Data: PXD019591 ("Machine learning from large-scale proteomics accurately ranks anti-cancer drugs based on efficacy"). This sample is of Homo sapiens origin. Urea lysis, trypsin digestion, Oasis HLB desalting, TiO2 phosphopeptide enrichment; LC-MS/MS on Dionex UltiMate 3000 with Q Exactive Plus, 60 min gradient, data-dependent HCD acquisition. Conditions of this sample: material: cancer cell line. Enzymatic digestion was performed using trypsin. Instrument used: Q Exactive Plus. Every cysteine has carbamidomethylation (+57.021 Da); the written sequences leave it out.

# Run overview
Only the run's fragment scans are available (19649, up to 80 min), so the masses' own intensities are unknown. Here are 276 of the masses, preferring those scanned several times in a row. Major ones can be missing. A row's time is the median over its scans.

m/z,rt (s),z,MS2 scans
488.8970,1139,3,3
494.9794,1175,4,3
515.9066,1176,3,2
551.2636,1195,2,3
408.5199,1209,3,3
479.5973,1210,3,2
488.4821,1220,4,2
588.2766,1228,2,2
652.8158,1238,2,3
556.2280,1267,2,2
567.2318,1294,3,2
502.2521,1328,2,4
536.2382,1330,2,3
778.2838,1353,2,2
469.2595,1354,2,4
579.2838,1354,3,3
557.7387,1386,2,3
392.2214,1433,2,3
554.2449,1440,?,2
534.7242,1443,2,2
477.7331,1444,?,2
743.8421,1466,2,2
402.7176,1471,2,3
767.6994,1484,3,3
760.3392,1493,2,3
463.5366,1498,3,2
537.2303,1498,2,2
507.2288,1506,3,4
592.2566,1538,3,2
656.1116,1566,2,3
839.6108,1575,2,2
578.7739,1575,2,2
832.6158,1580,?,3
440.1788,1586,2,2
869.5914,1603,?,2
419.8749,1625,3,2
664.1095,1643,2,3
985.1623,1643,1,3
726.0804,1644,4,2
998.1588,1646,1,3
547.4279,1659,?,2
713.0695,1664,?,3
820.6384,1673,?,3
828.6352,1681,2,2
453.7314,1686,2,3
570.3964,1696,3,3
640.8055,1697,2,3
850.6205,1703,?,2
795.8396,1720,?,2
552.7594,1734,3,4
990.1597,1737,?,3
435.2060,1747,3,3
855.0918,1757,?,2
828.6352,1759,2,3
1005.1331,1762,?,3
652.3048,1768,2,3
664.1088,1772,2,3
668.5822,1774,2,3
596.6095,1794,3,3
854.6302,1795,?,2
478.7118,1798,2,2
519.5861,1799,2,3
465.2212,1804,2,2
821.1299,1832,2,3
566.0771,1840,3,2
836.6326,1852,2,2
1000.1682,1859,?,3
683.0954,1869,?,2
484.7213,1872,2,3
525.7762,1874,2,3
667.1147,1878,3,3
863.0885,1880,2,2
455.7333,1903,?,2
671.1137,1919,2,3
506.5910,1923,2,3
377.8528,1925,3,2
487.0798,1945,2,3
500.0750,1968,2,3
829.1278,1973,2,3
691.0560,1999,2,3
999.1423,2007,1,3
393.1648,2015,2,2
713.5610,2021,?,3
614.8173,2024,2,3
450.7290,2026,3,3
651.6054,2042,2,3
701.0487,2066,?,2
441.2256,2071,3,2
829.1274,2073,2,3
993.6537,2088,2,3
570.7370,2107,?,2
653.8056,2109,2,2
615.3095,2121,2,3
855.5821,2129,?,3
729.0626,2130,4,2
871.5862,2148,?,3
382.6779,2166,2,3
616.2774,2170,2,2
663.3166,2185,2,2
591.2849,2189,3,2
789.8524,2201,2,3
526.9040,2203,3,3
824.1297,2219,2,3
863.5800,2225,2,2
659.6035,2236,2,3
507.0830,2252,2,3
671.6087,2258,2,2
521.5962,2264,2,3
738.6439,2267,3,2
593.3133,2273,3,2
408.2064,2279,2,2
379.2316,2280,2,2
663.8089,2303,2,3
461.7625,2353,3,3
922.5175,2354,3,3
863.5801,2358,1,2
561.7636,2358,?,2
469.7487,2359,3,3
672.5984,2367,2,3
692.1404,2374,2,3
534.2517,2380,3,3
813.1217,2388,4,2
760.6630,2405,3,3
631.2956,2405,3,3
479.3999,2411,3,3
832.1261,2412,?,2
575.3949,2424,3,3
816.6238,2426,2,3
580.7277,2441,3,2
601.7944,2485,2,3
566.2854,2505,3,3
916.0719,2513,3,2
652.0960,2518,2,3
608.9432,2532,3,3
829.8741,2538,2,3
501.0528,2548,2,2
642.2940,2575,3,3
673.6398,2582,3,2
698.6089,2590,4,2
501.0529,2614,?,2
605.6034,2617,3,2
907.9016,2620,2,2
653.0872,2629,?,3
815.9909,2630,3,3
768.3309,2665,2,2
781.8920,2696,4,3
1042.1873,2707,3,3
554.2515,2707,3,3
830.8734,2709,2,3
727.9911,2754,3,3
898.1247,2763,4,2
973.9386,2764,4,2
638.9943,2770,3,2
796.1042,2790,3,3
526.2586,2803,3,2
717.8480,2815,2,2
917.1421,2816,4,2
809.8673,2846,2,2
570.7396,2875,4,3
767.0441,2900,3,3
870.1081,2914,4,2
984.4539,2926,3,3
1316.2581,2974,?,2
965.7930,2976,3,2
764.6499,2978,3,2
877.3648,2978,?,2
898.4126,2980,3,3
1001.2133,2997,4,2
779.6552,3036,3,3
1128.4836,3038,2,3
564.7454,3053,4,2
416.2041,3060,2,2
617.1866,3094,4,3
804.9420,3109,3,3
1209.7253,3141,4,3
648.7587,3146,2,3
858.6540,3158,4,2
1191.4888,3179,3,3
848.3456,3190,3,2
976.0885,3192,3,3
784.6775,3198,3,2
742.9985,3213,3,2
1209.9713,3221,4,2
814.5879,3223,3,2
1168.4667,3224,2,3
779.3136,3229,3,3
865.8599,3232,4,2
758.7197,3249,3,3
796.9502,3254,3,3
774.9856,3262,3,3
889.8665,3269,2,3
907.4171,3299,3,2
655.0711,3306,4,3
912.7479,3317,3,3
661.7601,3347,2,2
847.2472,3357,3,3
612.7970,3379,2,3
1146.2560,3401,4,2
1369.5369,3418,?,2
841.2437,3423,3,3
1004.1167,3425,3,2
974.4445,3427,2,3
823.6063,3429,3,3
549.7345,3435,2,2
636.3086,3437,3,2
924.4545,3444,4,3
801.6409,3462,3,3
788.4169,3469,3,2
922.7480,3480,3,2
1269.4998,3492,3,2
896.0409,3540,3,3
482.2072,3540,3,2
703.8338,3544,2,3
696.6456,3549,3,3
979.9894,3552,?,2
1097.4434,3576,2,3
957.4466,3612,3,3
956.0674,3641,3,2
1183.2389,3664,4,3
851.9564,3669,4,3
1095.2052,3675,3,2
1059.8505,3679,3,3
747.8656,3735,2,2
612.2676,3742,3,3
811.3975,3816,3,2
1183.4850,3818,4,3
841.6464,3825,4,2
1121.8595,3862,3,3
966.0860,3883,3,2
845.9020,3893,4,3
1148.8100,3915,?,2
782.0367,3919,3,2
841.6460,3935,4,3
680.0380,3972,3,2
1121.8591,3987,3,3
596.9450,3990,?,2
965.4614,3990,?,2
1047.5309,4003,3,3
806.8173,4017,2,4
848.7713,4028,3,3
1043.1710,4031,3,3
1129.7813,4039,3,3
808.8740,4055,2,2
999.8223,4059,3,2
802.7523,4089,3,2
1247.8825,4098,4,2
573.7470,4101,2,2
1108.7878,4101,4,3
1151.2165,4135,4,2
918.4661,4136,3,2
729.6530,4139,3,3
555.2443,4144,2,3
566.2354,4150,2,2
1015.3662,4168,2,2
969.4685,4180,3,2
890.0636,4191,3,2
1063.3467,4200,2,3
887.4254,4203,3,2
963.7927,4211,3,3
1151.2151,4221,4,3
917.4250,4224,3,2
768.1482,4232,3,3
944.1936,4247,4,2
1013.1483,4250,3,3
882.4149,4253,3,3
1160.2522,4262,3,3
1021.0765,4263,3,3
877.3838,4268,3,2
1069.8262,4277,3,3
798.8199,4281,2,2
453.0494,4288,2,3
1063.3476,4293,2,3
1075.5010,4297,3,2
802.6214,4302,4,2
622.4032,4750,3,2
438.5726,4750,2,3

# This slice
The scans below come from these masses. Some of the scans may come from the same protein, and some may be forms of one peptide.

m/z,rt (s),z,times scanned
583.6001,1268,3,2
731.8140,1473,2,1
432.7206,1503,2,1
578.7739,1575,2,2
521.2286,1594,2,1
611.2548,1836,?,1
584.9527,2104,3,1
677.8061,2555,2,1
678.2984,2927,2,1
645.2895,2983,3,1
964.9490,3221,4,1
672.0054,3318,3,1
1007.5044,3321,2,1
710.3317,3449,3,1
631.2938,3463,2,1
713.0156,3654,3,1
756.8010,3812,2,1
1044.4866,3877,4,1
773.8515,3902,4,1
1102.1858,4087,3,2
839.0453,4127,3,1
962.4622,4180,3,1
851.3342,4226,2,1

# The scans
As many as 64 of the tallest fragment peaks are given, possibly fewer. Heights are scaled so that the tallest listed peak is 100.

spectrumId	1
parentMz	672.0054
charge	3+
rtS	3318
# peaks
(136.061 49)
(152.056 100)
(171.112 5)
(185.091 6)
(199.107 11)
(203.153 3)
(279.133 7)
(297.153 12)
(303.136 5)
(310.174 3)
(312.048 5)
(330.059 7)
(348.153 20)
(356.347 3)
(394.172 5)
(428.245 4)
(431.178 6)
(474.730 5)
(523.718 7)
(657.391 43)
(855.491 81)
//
Potential peptides:
- SPAS[+79.9663]PLNNQGIPTPAQLTK 35%
- S[+79.9663]PASPLNNQGIPTPAQLTK 25%
Peaks accounted for under the best match: 185.09 -> b2, 297.15 -> PAQ internal, 428.25 -> y8^2, 657.39 -> y6, 855.49 -> y8

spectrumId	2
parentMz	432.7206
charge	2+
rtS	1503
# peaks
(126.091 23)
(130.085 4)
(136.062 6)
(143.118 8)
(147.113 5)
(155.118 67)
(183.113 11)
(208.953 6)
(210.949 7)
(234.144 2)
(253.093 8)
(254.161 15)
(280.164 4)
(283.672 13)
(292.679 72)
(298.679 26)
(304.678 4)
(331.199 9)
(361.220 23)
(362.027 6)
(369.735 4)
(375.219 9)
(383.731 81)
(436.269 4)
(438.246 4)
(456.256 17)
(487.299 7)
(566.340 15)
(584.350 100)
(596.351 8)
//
Potential peptides:
- S[+79.9663]LPRPSK 95%
- S[+79.9663]IPRPSK 5%
Peaks accounted for under the best match: 130.09 -> y1-17, 147.11 -> y1, 183.11 -> b2-98, 234.14 -> y2, 253.09 -> a2, 254.16 -> PR internal, 280.16 -> b3-98, 283.67 -> y5-18^2, 292.68 -> y5^2, 331.20 -> y3, 383.73 -> precursor-98^2, 436.27 -> b4-98, 438.25 -> PRPS internal, 487.30 -> y4, 566.34 -> y5-18, 584.35 -> y5

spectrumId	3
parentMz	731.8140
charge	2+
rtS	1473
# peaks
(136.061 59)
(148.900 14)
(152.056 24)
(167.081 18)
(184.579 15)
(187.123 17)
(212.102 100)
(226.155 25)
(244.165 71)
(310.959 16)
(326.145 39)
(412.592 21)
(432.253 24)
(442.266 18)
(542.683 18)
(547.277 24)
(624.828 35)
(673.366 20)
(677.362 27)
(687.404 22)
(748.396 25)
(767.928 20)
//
Potential peptides:
- PNNSGEAPSS[+79.9663]PTPK 45%
- PNNSGEAPS[+79.9663]SPTPK 20%
- PNNS[+79.9663]GEAPSSPTPK 10%
Peaks accounted for under the best match: 212.10 -> b2, 226.16 -> y2-18, 244.17 -> y2, 326.15 -> b3, 442.27 -> y4

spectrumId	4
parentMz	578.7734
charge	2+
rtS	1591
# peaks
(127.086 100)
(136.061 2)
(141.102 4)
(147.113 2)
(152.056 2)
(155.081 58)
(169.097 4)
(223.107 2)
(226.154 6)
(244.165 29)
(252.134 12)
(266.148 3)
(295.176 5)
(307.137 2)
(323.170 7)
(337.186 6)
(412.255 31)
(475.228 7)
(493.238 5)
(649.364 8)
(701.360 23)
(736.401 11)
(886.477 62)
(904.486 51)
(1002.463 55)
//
Potential peptides:
- GPPASS[+79.9663]PAPAPK 90%
- GPPAS[+79.9663]SPAPAPK 5%
Peaks accounted for under the best match: 127.09 -> a2, 141.10 -> PA-28 internal, 147.11 -> y1, 155.08 -> b2, 169.10 -> PA internal, 226.15 -> y2-18, 244.17 -> y2, 252.13 -> b3, 266.15 -> PPA internal, 295.18 -> a4, 323.17 -> b4, 337.19 -> PAPA internal, 412.26 -> y4, 649.36 -> y7-98, 736.40 -> y8-98, 904.49 -> y10-98, 1002.46 -> y10

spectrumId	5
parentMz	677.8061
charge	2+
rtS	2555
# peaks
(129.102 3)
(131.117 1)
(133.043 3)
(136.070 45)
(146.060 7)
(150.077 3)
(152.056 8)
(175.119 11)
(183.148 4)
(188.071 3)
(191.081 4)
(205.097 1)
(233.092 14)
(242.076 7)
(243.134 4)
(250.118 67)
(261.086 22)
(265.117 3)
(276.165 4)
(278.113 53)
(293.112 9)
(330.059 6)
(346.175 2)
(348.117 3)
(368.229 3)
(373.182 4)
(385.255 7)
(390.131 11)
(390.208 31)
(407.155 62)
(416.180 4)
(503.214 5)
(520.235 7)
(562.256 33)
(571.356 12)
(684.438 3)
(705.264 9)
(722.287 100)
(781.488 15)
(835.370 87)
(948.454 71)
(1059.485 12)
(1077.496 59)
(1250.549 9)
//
Potential peptides:
- NYELLCGDNTR 99%
Peaks accounted for: 133.04 -> imm(C(cam)), 175.12 -> y1, 243.13 -> EL internal, 250.12 -> a2, 261.09 -> b2-17, 265.12 -> YE-28 internal, 276.17 -> y2, 278.11 -> b2, 293.11 -> YE internal, 373.18 -> y3-17, 390.13 -> b3-17, 390.21 -> y3, 407.16 -> b3, 503.21 -> b4-17, 520.24 -> b4, 562.26 -> y5, 705.26 -> y6-17, 722.29 -> y6, 835.37 -> y7, 948.45 -> y8, 1059.49 -> y9-18, 1077.50 -> y9

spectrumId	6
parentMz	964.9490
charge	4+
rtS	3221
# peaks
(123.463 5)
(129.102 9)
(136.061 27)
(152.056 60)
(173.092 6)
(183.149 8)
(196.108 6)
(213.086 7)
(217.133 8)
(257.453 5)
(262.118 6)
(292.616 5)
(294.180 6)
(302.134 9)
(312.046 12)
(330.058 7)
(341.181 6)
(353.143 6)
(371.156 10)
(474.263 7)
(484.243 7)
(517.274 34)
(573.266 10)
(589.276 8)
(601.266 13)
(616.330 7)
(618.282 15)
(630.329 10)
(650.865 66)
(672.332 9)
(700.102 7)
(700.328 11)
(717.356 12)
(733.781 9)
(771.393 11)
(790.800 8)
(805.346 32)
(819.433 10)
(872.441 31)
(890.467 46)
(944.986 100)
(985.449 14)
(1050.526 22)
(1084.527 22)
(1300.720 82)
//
Potential peptides:
- TAESVTS[+79.9663]LPSQNN[+0.9840]GTTSPDPFESQPLTVASSKPSSAR 65%
- TAESVTS[+79.9663]LPSQN[+0.9840]NGTTSPDPFESQPLTVASSKPSSAR 15%
Peaks accounted for under the best match: 173.09 -> b2, 213.09 -> PD internal, 302.13 -> b3, 371.16 -> b4-18, 517.27 -> y5, 589.28 -> b6, 630.33 -> y18^3, 650.87 -> y13^2, 771.39 -> b8-98, 819.43 -> y8, 890.47 -> y9, 944.99 -> y18^2, 1300.72 -> y13

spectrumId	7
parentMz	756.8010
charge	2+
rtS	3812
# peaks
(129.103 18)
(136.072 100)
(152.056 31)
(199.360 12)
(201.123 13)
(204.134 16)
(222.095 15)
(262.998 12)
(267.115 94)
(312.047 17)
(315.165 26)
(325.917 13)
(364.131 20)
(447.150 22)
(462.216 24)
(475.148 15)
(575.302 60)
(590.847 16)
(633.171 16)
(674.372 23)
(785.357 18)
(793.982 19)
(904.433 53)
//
Potential peptides:
- MYS[+79.9663]FDDVLEEGK 98%
Peaks accounted for: 129.10 -> y1-18, 204.13 -> y2, 267.12 -> a2, 315.17 -> y3-18, 364.13 -> b3-98, 462.22 -> y4, 575.30 -> y5, 674.37 -> y6, 904.43 -> y8

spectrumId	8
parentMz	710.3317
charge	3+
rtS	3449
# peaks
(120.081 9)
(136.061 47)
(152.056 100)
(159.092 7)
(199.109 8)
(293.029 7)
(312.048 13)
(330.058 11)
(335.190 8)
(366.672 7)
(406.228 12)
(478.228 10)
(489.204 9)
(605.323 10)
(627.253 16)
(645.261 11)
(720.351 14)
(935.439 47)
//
Potential peptides:
- LPS[+79.9663]PTSPFSSLSQDQAATSK 45%
- LPSPTS[+79.9663]PFSSLSQDQAATSK 30%
Peaks accounted for under the best match: 120.08 -> imm(F), 159.09 -> y3-18^2, 335.19 -> y3, 406.23 -> y4, 605.32 -> y6, 645.26 -> b6-18, 720.35 -> y7, 935.44 -> y9

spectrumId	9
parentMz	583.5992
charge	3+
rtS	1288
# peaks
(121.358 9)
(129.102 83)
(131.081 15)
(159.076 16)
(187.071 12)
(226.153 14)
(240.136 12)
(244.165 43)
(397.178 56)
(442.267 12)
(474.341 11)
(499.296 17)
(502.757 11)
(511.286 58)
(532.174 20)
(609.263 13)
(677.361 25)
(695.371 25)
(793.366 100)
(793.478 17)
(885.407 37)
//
Potential peptides:
- SAKPNNSGEAPSS[+79.9663]PTPK 80%
- SAKPNNSGEAPSSPT[+79.9663]PK 5%
Peaks accounted for under the best match: 129.10 -> y1-18, 131.08 -> a2, 159.08 -> b2, 187.07 -> GE internal, 226.15 -> y2-18, 244.17 -> y2, 397.18 -> y7^2, 442.27 -> y4, 511.29 -> y5-98, 609.26 -> y5, 695.37 -> y7-98, 885.41 -> b9

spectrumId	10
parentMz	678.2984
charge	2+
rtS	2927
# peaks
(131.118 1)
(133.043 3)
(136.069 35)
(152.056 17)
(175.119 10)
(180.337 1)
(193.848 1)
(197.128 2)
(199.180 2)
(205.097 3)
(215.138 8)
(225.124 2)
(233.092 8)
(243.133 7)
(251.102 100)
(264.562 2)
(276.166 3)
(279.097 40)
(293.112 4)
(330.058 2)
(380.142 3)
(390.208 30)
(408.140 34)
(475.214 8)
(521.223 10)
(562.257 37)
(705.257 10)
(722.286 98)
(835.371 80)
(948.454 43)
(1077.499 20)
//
Compared with scan 5, the neutral mass is about 0.98 Da heavier. Recurring here: scan 5's y1, y2, y3, y5, y6, y7, y8 and y9. Moved by the same mass: that scan's b2 to 279.10, b3 to 408.14, b4 to 521.22.
Potential peptides:
- N[+0.9840]YELLCGDNTR 98%
Peaks accounted for: 133.04 -> imm(C(cam)), 175.12 -> y1, 215.14 -> EL-28 internal, 225.12 -> EL-18 internal, 243.13 -> EL internal, 251.10 -> a2, 276.17 -> y2, 279.10 -> b2, 293.11 -> YE internal, 380.14 -> a3, 390.21 -> y3, 408.14 -> b3, 521.22 -> b4, 562.26 -> y5, 705.26 -> y6-17, 722.29 -> y6, 835.37 -> y7, 948.45 -> y8, 1077.50 -> y9

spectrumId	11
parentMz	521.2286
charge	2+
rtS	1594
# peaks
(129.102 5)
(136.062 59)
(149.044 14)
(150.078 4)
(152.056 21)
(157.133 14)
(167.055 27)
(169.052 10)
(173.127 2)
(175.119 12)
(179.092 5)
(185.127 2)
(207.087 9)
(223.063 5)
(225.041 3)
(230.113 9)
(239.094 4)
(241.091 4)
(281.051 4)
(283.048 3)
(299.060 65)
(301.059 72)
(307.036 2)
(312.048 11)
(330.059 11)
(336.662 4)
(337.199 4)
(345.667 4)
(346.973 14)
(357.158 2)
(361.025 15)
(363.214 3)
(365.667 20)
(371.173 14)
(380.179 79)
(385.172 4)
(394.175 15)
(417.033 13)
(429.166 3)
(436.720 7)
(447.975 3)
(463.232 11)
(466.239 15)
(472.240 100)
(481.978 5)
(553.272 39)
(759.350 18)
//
Potential peptides:
- AIS[+79.9663]HSGSFR 99%
Peaks accounted for: 157.13 -> a2, 175.12 -> y1, 185.13 -> b2, 336.66 -> y6-18^2, 345.67 -> y6^2, 380.18 -> y7-98^2, 429.17 -> y7^2, 436.72 -> y8-98^2, 466.24 -> y4, 472.24 -> precursor-98^2, 553.27 -> y5, 759.35 -> y7-98

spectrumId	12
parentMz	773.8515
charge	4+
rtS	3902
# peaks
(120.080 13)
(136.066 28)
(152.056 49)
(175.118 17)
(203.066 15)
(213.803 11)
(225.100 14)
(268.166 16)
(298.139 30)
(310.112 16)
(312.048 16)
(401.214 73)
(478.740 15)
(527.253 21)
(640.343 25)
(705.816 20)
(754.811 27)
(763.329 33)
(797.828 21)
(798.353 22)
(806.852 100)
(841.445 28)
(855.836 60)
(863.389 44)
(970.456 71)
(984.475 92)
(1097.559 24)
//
Potential peptides:
- DSLLDGHFVLATLSDTDSHSQDLGS[+79.9663]PER 90%
Peaks accounted for: 120.08 -> imm(F), 175.12 -> y1, 203.07 -> b2, 225.10 -> SH internal, 298.14 -> b3-18, 310.11 -> DGH internal, 401.21 -> y3, 527.25 -> y5-98, 640.34 -> y6-98, 705.82 -> y13-98^2, 754.81 -> y13^2, 763.33 -> y14-98^2, 806.85 -> y15-98^2, 855.84 -> y15^2, 863.39 -> y16-98^2, 970.46 -> y9-98, 984.48 -> b9, 1097.56 -> b10

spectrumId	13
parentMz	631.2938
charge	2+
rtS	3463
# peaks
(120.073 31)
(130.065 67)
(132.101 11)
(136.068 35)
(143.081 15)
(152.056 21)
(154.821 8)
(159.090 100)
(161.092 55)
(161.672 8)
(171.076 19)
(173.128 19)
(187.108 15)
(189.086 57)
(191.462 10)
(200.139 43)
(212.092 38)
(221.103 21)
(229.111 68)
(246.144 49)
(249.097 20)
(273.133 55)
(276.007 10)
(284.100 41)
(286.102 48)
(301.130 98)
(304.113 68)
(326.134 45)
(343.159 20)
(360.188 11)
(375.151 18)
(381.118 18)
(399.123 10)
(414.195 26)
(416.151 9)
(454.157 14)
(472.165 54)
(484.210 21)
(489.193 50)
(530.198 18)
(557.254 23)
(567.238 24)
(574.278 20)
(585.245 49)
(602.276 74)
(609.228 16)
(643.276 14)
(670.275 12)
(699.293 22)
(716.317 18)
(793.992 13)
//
Potential peptides:
- TSDANINWNNL 99%
Peaks accounted for: 132.10 -> y1, 159.09 -> imm(W), 161.09 -> a2, 171.08 -> b2-18, 189.09 -> b2, 246.14 -> y2, 273.13 -> NW-28 internal, 286.10 -> b3-18, 301.13 -> NW internal, 304.11 -> b3, 343.16 -> y3-17, 360.19 -> y3, 375.15 -> b4, 414.20 -> DANI internal, 472.17 -> b5-17, 489.19 -> b5, 574.28 -> a6, 585.25 -> b6-17, 602.28 -> b6, 643.28 -> y5-17, 699.29 -> b7-17, 716.32 -> b7

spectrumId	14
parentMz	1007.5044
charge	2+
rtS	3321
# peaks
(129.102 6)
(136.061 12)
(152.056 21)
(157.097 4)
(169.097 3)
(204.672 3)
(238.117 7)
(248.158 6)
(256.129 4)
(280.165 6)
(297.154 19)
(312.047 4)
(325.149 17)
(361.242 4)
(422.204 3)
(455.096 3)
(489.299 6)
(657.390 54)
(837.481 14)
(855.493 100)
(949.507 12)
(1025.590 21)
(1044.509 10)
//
Potential peptides:
- SPAS[+79.9663]PLNNQGIPTPAQLTK 90%
- S[+79.9663]PASPLNNQGIPTPAQLTK 10%
Peaks accounted for under the best match: 129.10 -> y1-18, 157.10 -> a2, 169.10 -> PA internal, 238.12 -> b3-18, 248.16 -> y2, 256.13 -> b3, 297.15 -> PAQ internal, 325.15 -> b4-98, 361.24 -> y3, 422.20 -> b5-98, 489.30 -> y4, 657.39 -> y6, 837.48 -> y8-18, 855.49 -> y8, 1025.59 -> y10

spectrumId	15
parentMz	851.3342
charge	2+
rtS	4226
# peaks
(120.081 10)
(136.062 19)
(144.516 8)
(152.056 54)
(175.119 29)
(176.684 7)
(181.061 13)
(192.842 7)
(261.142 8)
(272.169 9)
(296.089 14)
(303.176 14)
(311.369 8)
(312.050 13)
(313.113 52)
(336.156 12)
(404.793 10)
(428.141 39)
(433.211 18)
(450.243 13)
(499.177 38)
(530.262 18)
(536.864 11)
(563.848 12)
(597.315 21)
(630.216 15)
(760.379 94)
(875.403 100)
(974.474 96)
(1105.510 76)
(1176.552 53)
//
Potential peptides:
- S[+79.9663]QDDAMVDYFFQR 99%
Peaks accounted for: 120.08 -> imm(F), 175.12 -> y1, 303.18 -> y2, 313.11 -> b3-98, 428.14 -> b4-98, 433.21 -> y3-17, 450.24 -> y3, 499.18 -> b5-98, 597.32 -> y4, 630.22 -> b6-98, 760.38 -> y5, 875.40 -> y6, 974.47 -> y7, 1105.51 -> y8, 1176.55 -> y9

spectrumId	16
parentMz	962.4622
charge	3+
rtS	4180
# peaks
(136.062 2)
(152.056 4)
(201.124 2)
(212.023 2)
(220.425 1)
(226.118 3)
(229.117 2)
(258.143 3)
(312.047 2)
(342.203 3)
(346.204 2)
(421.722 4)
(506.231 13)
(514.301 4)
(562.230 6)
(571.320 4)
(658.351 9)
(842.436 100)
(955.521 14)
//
Potential peptides:
- EHGS[+79.9663]LPQQTTLLDLMDALPSSGPAAQK 50%
- EHGSLPQQTT[+79.9663]LLDLMDALPSSGPAAQK 20%
- EHGSLPQQT[+79.9663]TLLDLMDALPSSGPAAQK 20%
Peaks accounted for under the best match: 201.12 -> LD-28 internal, 226.12 -> PQ internal, 229.12 -> LD internal, 258.14 -> y2-17, 342.20 -> LLD internal, 421.72 -> y9^2, 506.23 -> b5-98, 514.30 -> y5, 571.32 -> y6, 658.35 -> y7, 842.44 -> y9, 955.52 -> y10

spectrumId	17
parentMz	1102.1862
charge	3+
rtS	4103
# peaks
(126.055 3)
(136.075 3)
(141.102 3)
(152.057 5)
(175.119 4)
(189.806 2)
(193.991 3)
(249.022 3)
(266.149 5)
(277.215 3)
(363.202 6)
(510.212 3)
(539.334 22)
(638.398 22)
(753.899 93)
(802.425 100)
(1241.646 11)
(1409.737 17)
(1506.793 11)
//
Potential peptides:
- AAPPPDS[+79.9663]PPAEDVYDVPPPAPDLYDVPPGLR 45%
- AAPPPDSPPAEDVY[+79.9663]DVPPPAPDLYDVPPGLR 15%
Peaks accounted for under the best match: 136.08 -> imm(Y), 175.12 -> y1, 266.15 -> APP internal, 363.20 -> APPP internal, 539.33 -> y5, 638.40 -> y6, 753.90 -> y14^2, 802.43 -> y15^2, 1241.65 -> y11, 1409.74 -> y13, 1506.79 -> y14

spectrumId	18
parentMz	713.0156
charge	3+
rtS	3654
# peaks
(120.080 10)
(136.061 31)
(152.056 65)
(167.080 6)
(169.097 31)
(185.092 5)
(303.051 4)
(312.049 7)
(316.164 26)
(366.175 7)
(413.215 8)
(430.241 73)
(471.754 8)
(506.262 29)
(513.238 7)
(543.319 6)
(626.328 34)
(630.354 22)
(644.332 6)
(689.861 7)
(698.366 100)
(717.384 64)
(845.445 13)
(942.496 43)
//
Potential peptides:
- GGTPAFLPSSLS[+79.9663]PQSSLPASR 85%
Peaks accounted for: 120.08 -> imm(F), 167.08 -> PS-18 internal, 169.10 -> PA internal, 185.09 -> PS internal, 316.16 -> y3-17, 366.18 -> b5-18, 413.22 -> y4-17, 430.24 -> y4, 471.75 -> y9^2, 506.26 -> y10-98^2, 513.24 -> b6-18, 543.32 -> y5, 626.33 -> b7-18, 630.35 -> y6, 644.33 -> b7, 698.37 -> y14-98^2, 717.38 -> y7, 845.45 -> y8, 942.50 -> y9

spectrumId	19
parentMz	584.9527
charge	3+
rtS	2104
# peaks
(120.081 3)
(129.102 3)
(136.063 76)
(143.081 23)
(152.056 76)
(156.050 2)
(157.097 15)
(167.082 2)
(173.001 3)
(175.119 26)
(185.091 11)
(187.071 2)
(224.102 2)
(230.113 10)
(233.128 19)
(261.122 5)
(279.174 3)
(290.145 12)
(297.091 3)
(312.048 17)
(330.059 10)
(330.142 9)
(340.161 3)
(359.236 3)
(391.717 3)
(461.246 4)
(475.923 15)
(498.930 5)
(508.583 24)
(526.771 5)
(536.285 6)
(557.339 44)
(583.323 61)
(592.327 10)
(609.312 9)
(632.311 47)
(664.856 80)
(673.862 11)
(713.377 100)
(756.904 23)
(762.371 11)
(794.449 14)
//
Potential peptides:
- AASPYSQRPAS[+79.9663]PTAIR 99%
Peaks accounted for: 143.08 -> b2, 157.10 -> SP-28 internal, 167.08 -> SP-18 internal, 175.12 -> y1, 185.09 -> SP internal, 230.11 -> b3, 233.13 -> PY-28 internal, 261.12 -> PY internal, 279.17 -> y5^2, 359.24 -> y3, 508.58 -> y13^3, 557.34 -> y5, 583.32 -> y11-98^2, 632.31 -> y11^2, 664.86 -> y12-98^2, 713.38 -> y13-98^2, 756.90 -> y14-98^2, 762.37 -> y13^2, 794.45 -> y8-98

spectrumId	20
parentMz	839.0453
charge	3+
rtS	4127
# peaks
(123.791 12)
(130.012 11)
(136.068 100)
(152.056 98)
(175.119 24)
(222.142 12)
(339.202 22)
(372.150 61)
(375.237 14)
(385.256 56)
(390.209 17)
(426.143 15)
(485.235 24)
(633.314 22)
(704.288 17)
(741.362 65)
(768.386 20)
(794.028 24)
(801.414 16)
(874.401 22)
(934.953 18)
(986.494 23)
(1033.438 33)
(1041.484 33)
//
Potential peptides:
- NEQLPLQYLADVDTS[+79.9663]DEESIR 55%
- NEQLPLQYLADVDT[+79.9663]SDEESIR 35%
Peaks accounted for under the best match: 175.12 -> y1, 339.20 -> QLP internal, 372.15 -> b3, 375.24 -> y3, 485.24 -> b4, 633.31 -> y5, 986.49 -> b8, 1033.44 -> y9-98

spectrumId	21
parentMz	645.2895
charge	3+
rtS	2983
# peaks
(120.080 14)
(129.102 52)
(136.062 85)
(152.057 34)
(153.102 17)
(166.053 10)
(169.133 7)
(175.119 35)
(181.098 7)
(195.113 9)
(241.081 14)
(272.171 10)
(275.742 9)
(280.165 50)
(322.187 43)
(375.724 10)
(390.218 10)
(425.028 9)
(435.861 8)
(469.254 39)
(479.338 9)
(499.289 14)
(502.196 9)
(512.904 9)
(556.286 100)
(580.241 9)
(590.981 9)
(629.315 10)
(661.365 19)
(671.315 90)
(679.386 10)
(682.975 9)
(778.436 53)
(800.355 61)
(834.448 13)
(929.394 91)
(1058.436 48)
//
Potential peptides:
- T[+79.9663]PVKPSSVEEEDSFFR 98%
Peaks accounted for: 120.08 -> imm(F), 175.12 -> y1, 181.10 -> b2-98, 280.17 -> b3-98, 322.19 -> y2, 469.25 -> y3, 556.29 -> y4, 671.32 -> y5, 778.44 -> b8-98, 800.36 -> y6, 929.39 -> y7, 1058.44 -> y8

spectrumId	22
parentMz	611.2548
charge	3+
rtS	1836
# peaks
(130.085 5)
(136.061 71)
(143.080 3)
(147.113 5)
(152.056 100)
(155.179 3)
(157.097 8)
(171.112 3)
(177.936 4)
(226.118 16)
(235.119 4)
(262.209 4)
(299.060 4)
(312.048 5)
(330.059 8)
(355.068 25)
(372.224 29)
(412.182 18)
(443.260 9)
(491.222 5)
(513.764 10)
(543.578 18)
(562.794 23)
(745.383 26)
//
Potential peptides:
- S[+79.9663]PGSTPTT[+79.9663]PTSSQAPQK 50%
- SPGST[+79.9663]PTT[+79.9663]PTSSQAPQK 20%
- SPGS[+79.9663]TPTT[+79.9663]PTSSQAPQK 10%
Peaks accounted for under the best match: 130.09 -> y1-17, 147.11 -> y1, 372.22 -> y3, 412.18 -> b5-98, 443.26 -> y4, 513.76 -> y10-98^2, 745.38 -> y7

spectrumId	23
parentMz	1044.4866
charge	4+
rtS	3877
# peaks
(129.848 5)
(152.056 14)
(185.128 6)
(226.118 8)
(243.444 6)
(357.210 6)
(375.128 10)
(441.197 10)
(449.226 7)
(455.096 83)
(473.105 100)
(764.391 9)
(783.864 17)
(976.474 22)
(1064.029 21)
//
Potential peptides:
- LAEAPS[+79.9663]PAPTPSPTPVEDLGPQTSTSPGRLS[+79.9663]PDFAEELR 20%
- LAEAPSPAPTPS[+79.9663]PTPVEDLGPQTSTSPGRLS[+79.9663]PDFAEELR 15%
- LAEAPSPAPT[+79.9663]PSPTPVEDLGPQTSTSPGRLS[+79.9663]PDFAEELR 10%
- LAEAPSPAPTPSPT[+79.9663]PVEDLGPQTSTSPGRLS[+79.9663]PDFAEELR 10%
Peaks accounted for under the best match: 185.13 -> b2, 441.20 -> PVED internal, 764.39 -> y6, 783.86 -> y13^2, 976.47 -> y8, 1064.03 -> y20-98^2

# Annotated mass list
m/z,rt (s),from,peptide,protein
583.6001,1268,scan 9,SAKPNNSGEAPSS[+79.9663]PTPK (site uncertain),LIG3
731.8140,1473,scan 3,PNNSGEAPSS[+79.9663]PTPK (only a guess),"LIG3, if the peptide is right"
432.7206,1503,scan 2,S[+79.9663]LPRPSK,NAV3 (or a close relative)
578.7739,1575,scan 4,GPPASS[+79.9663]PAPAPK (site uncertain),ZYX
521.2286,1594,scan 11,AIS[+79.9663]HSGSFR,NAV3
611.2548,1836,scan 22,S[+79.9663]PGSTPTT[+79.9663]PTSSQAPQK (uncertain),"NUP214, if the peptide is right"
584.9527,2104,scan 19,AASPYSQRPAS[+79.9663]PTAIR,PKP4
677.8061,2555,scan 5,NYELLCGDNTR,"TF of Bos taurus, a contaminant"
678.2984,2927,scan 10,N[+0.9840]YELLCGDNTR,"TF of Bos taurus, a contaminant"
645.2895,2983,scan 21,T[+79.9663]PVKPSSVEEEDSFFR,AFF4
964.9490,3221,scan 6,TAESVTS[+79.9663]LPSQNN[+0.9840]GTTSPDPFESQPLTVASSKPSSAR (uncertain),"EPN2 (or a close relative), if the peptide is right"
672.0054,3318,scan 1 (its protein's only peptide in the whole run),SPAS[+79.9663]PLNNQGIPTPAQLTK (only a guess),"KCTD1, if the peptide is right (rests on one peptide)"
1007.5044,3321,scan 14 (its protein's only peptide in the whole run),SPAS[+79.9663]PLNNQGIPTPAQLTK (site uncertain),KCTD1 (rests on one peptide)
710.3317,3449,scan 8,LPS[+79.9663]PTSPFSSLSQDQAATSK (only a guess),"LMO7, if the peptide is right"
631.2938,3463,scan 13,TSDANINWNNL,"TF of Bos taurus, a contaminant"
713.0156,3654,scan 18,GGTPAFLPSSLS[+79.9663]PQSSLPASR,PDLIM2
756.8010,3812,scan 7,MYS[+79.9663]FDDVLEEGK,LMO7
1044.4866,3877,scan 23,LAEAPS[+79.9663]PAPTPSPTPVEDLGPQTSTSPGRLS[+79.9663]PDFAEELR (only a guess),"a variant or close relative of SCRIB, if the peptide is right"
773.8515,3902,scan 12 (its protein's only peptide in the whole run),DSLLDGHFVLATLSDTDSHSQDLGS[+79.9663]PER,RAD9A (rests on one peptide)
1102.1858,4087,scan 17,AAPPPDS[+79.9663]PPAEDVYDVPPPAPDLYDVPPGLR (only a guess),"BCAR1, if the peptide is right"
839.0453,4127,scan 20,NEQLPLQYLADVDTS[+79.9663]DEESIR (site uncertain),MLPH
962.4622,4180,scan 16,EHGS[+79.9663]LPQQTTLLDLMDALPSSGPAAQK (site uncertain),EPN2 (or a close relative)
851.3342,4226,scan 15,S[+79.9663]QDDAMVDYFFQR,PUM1

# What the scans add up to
- Scans 2 and 11: 2 peptides of Neuron navigator 3 (NAV3, Q8IVL0). These scans cover residues 1137-1143 and 1530-1538 of its 2385 residues. 1 of the peptides could also come from a close relative.
- Scans 5, 10 and 13: 2 peptides of Serotransferrin (TF, Q29443, Bos taurus), a common contaminant. These scans cover residues 245-255 and 457-467 of its 704 residues.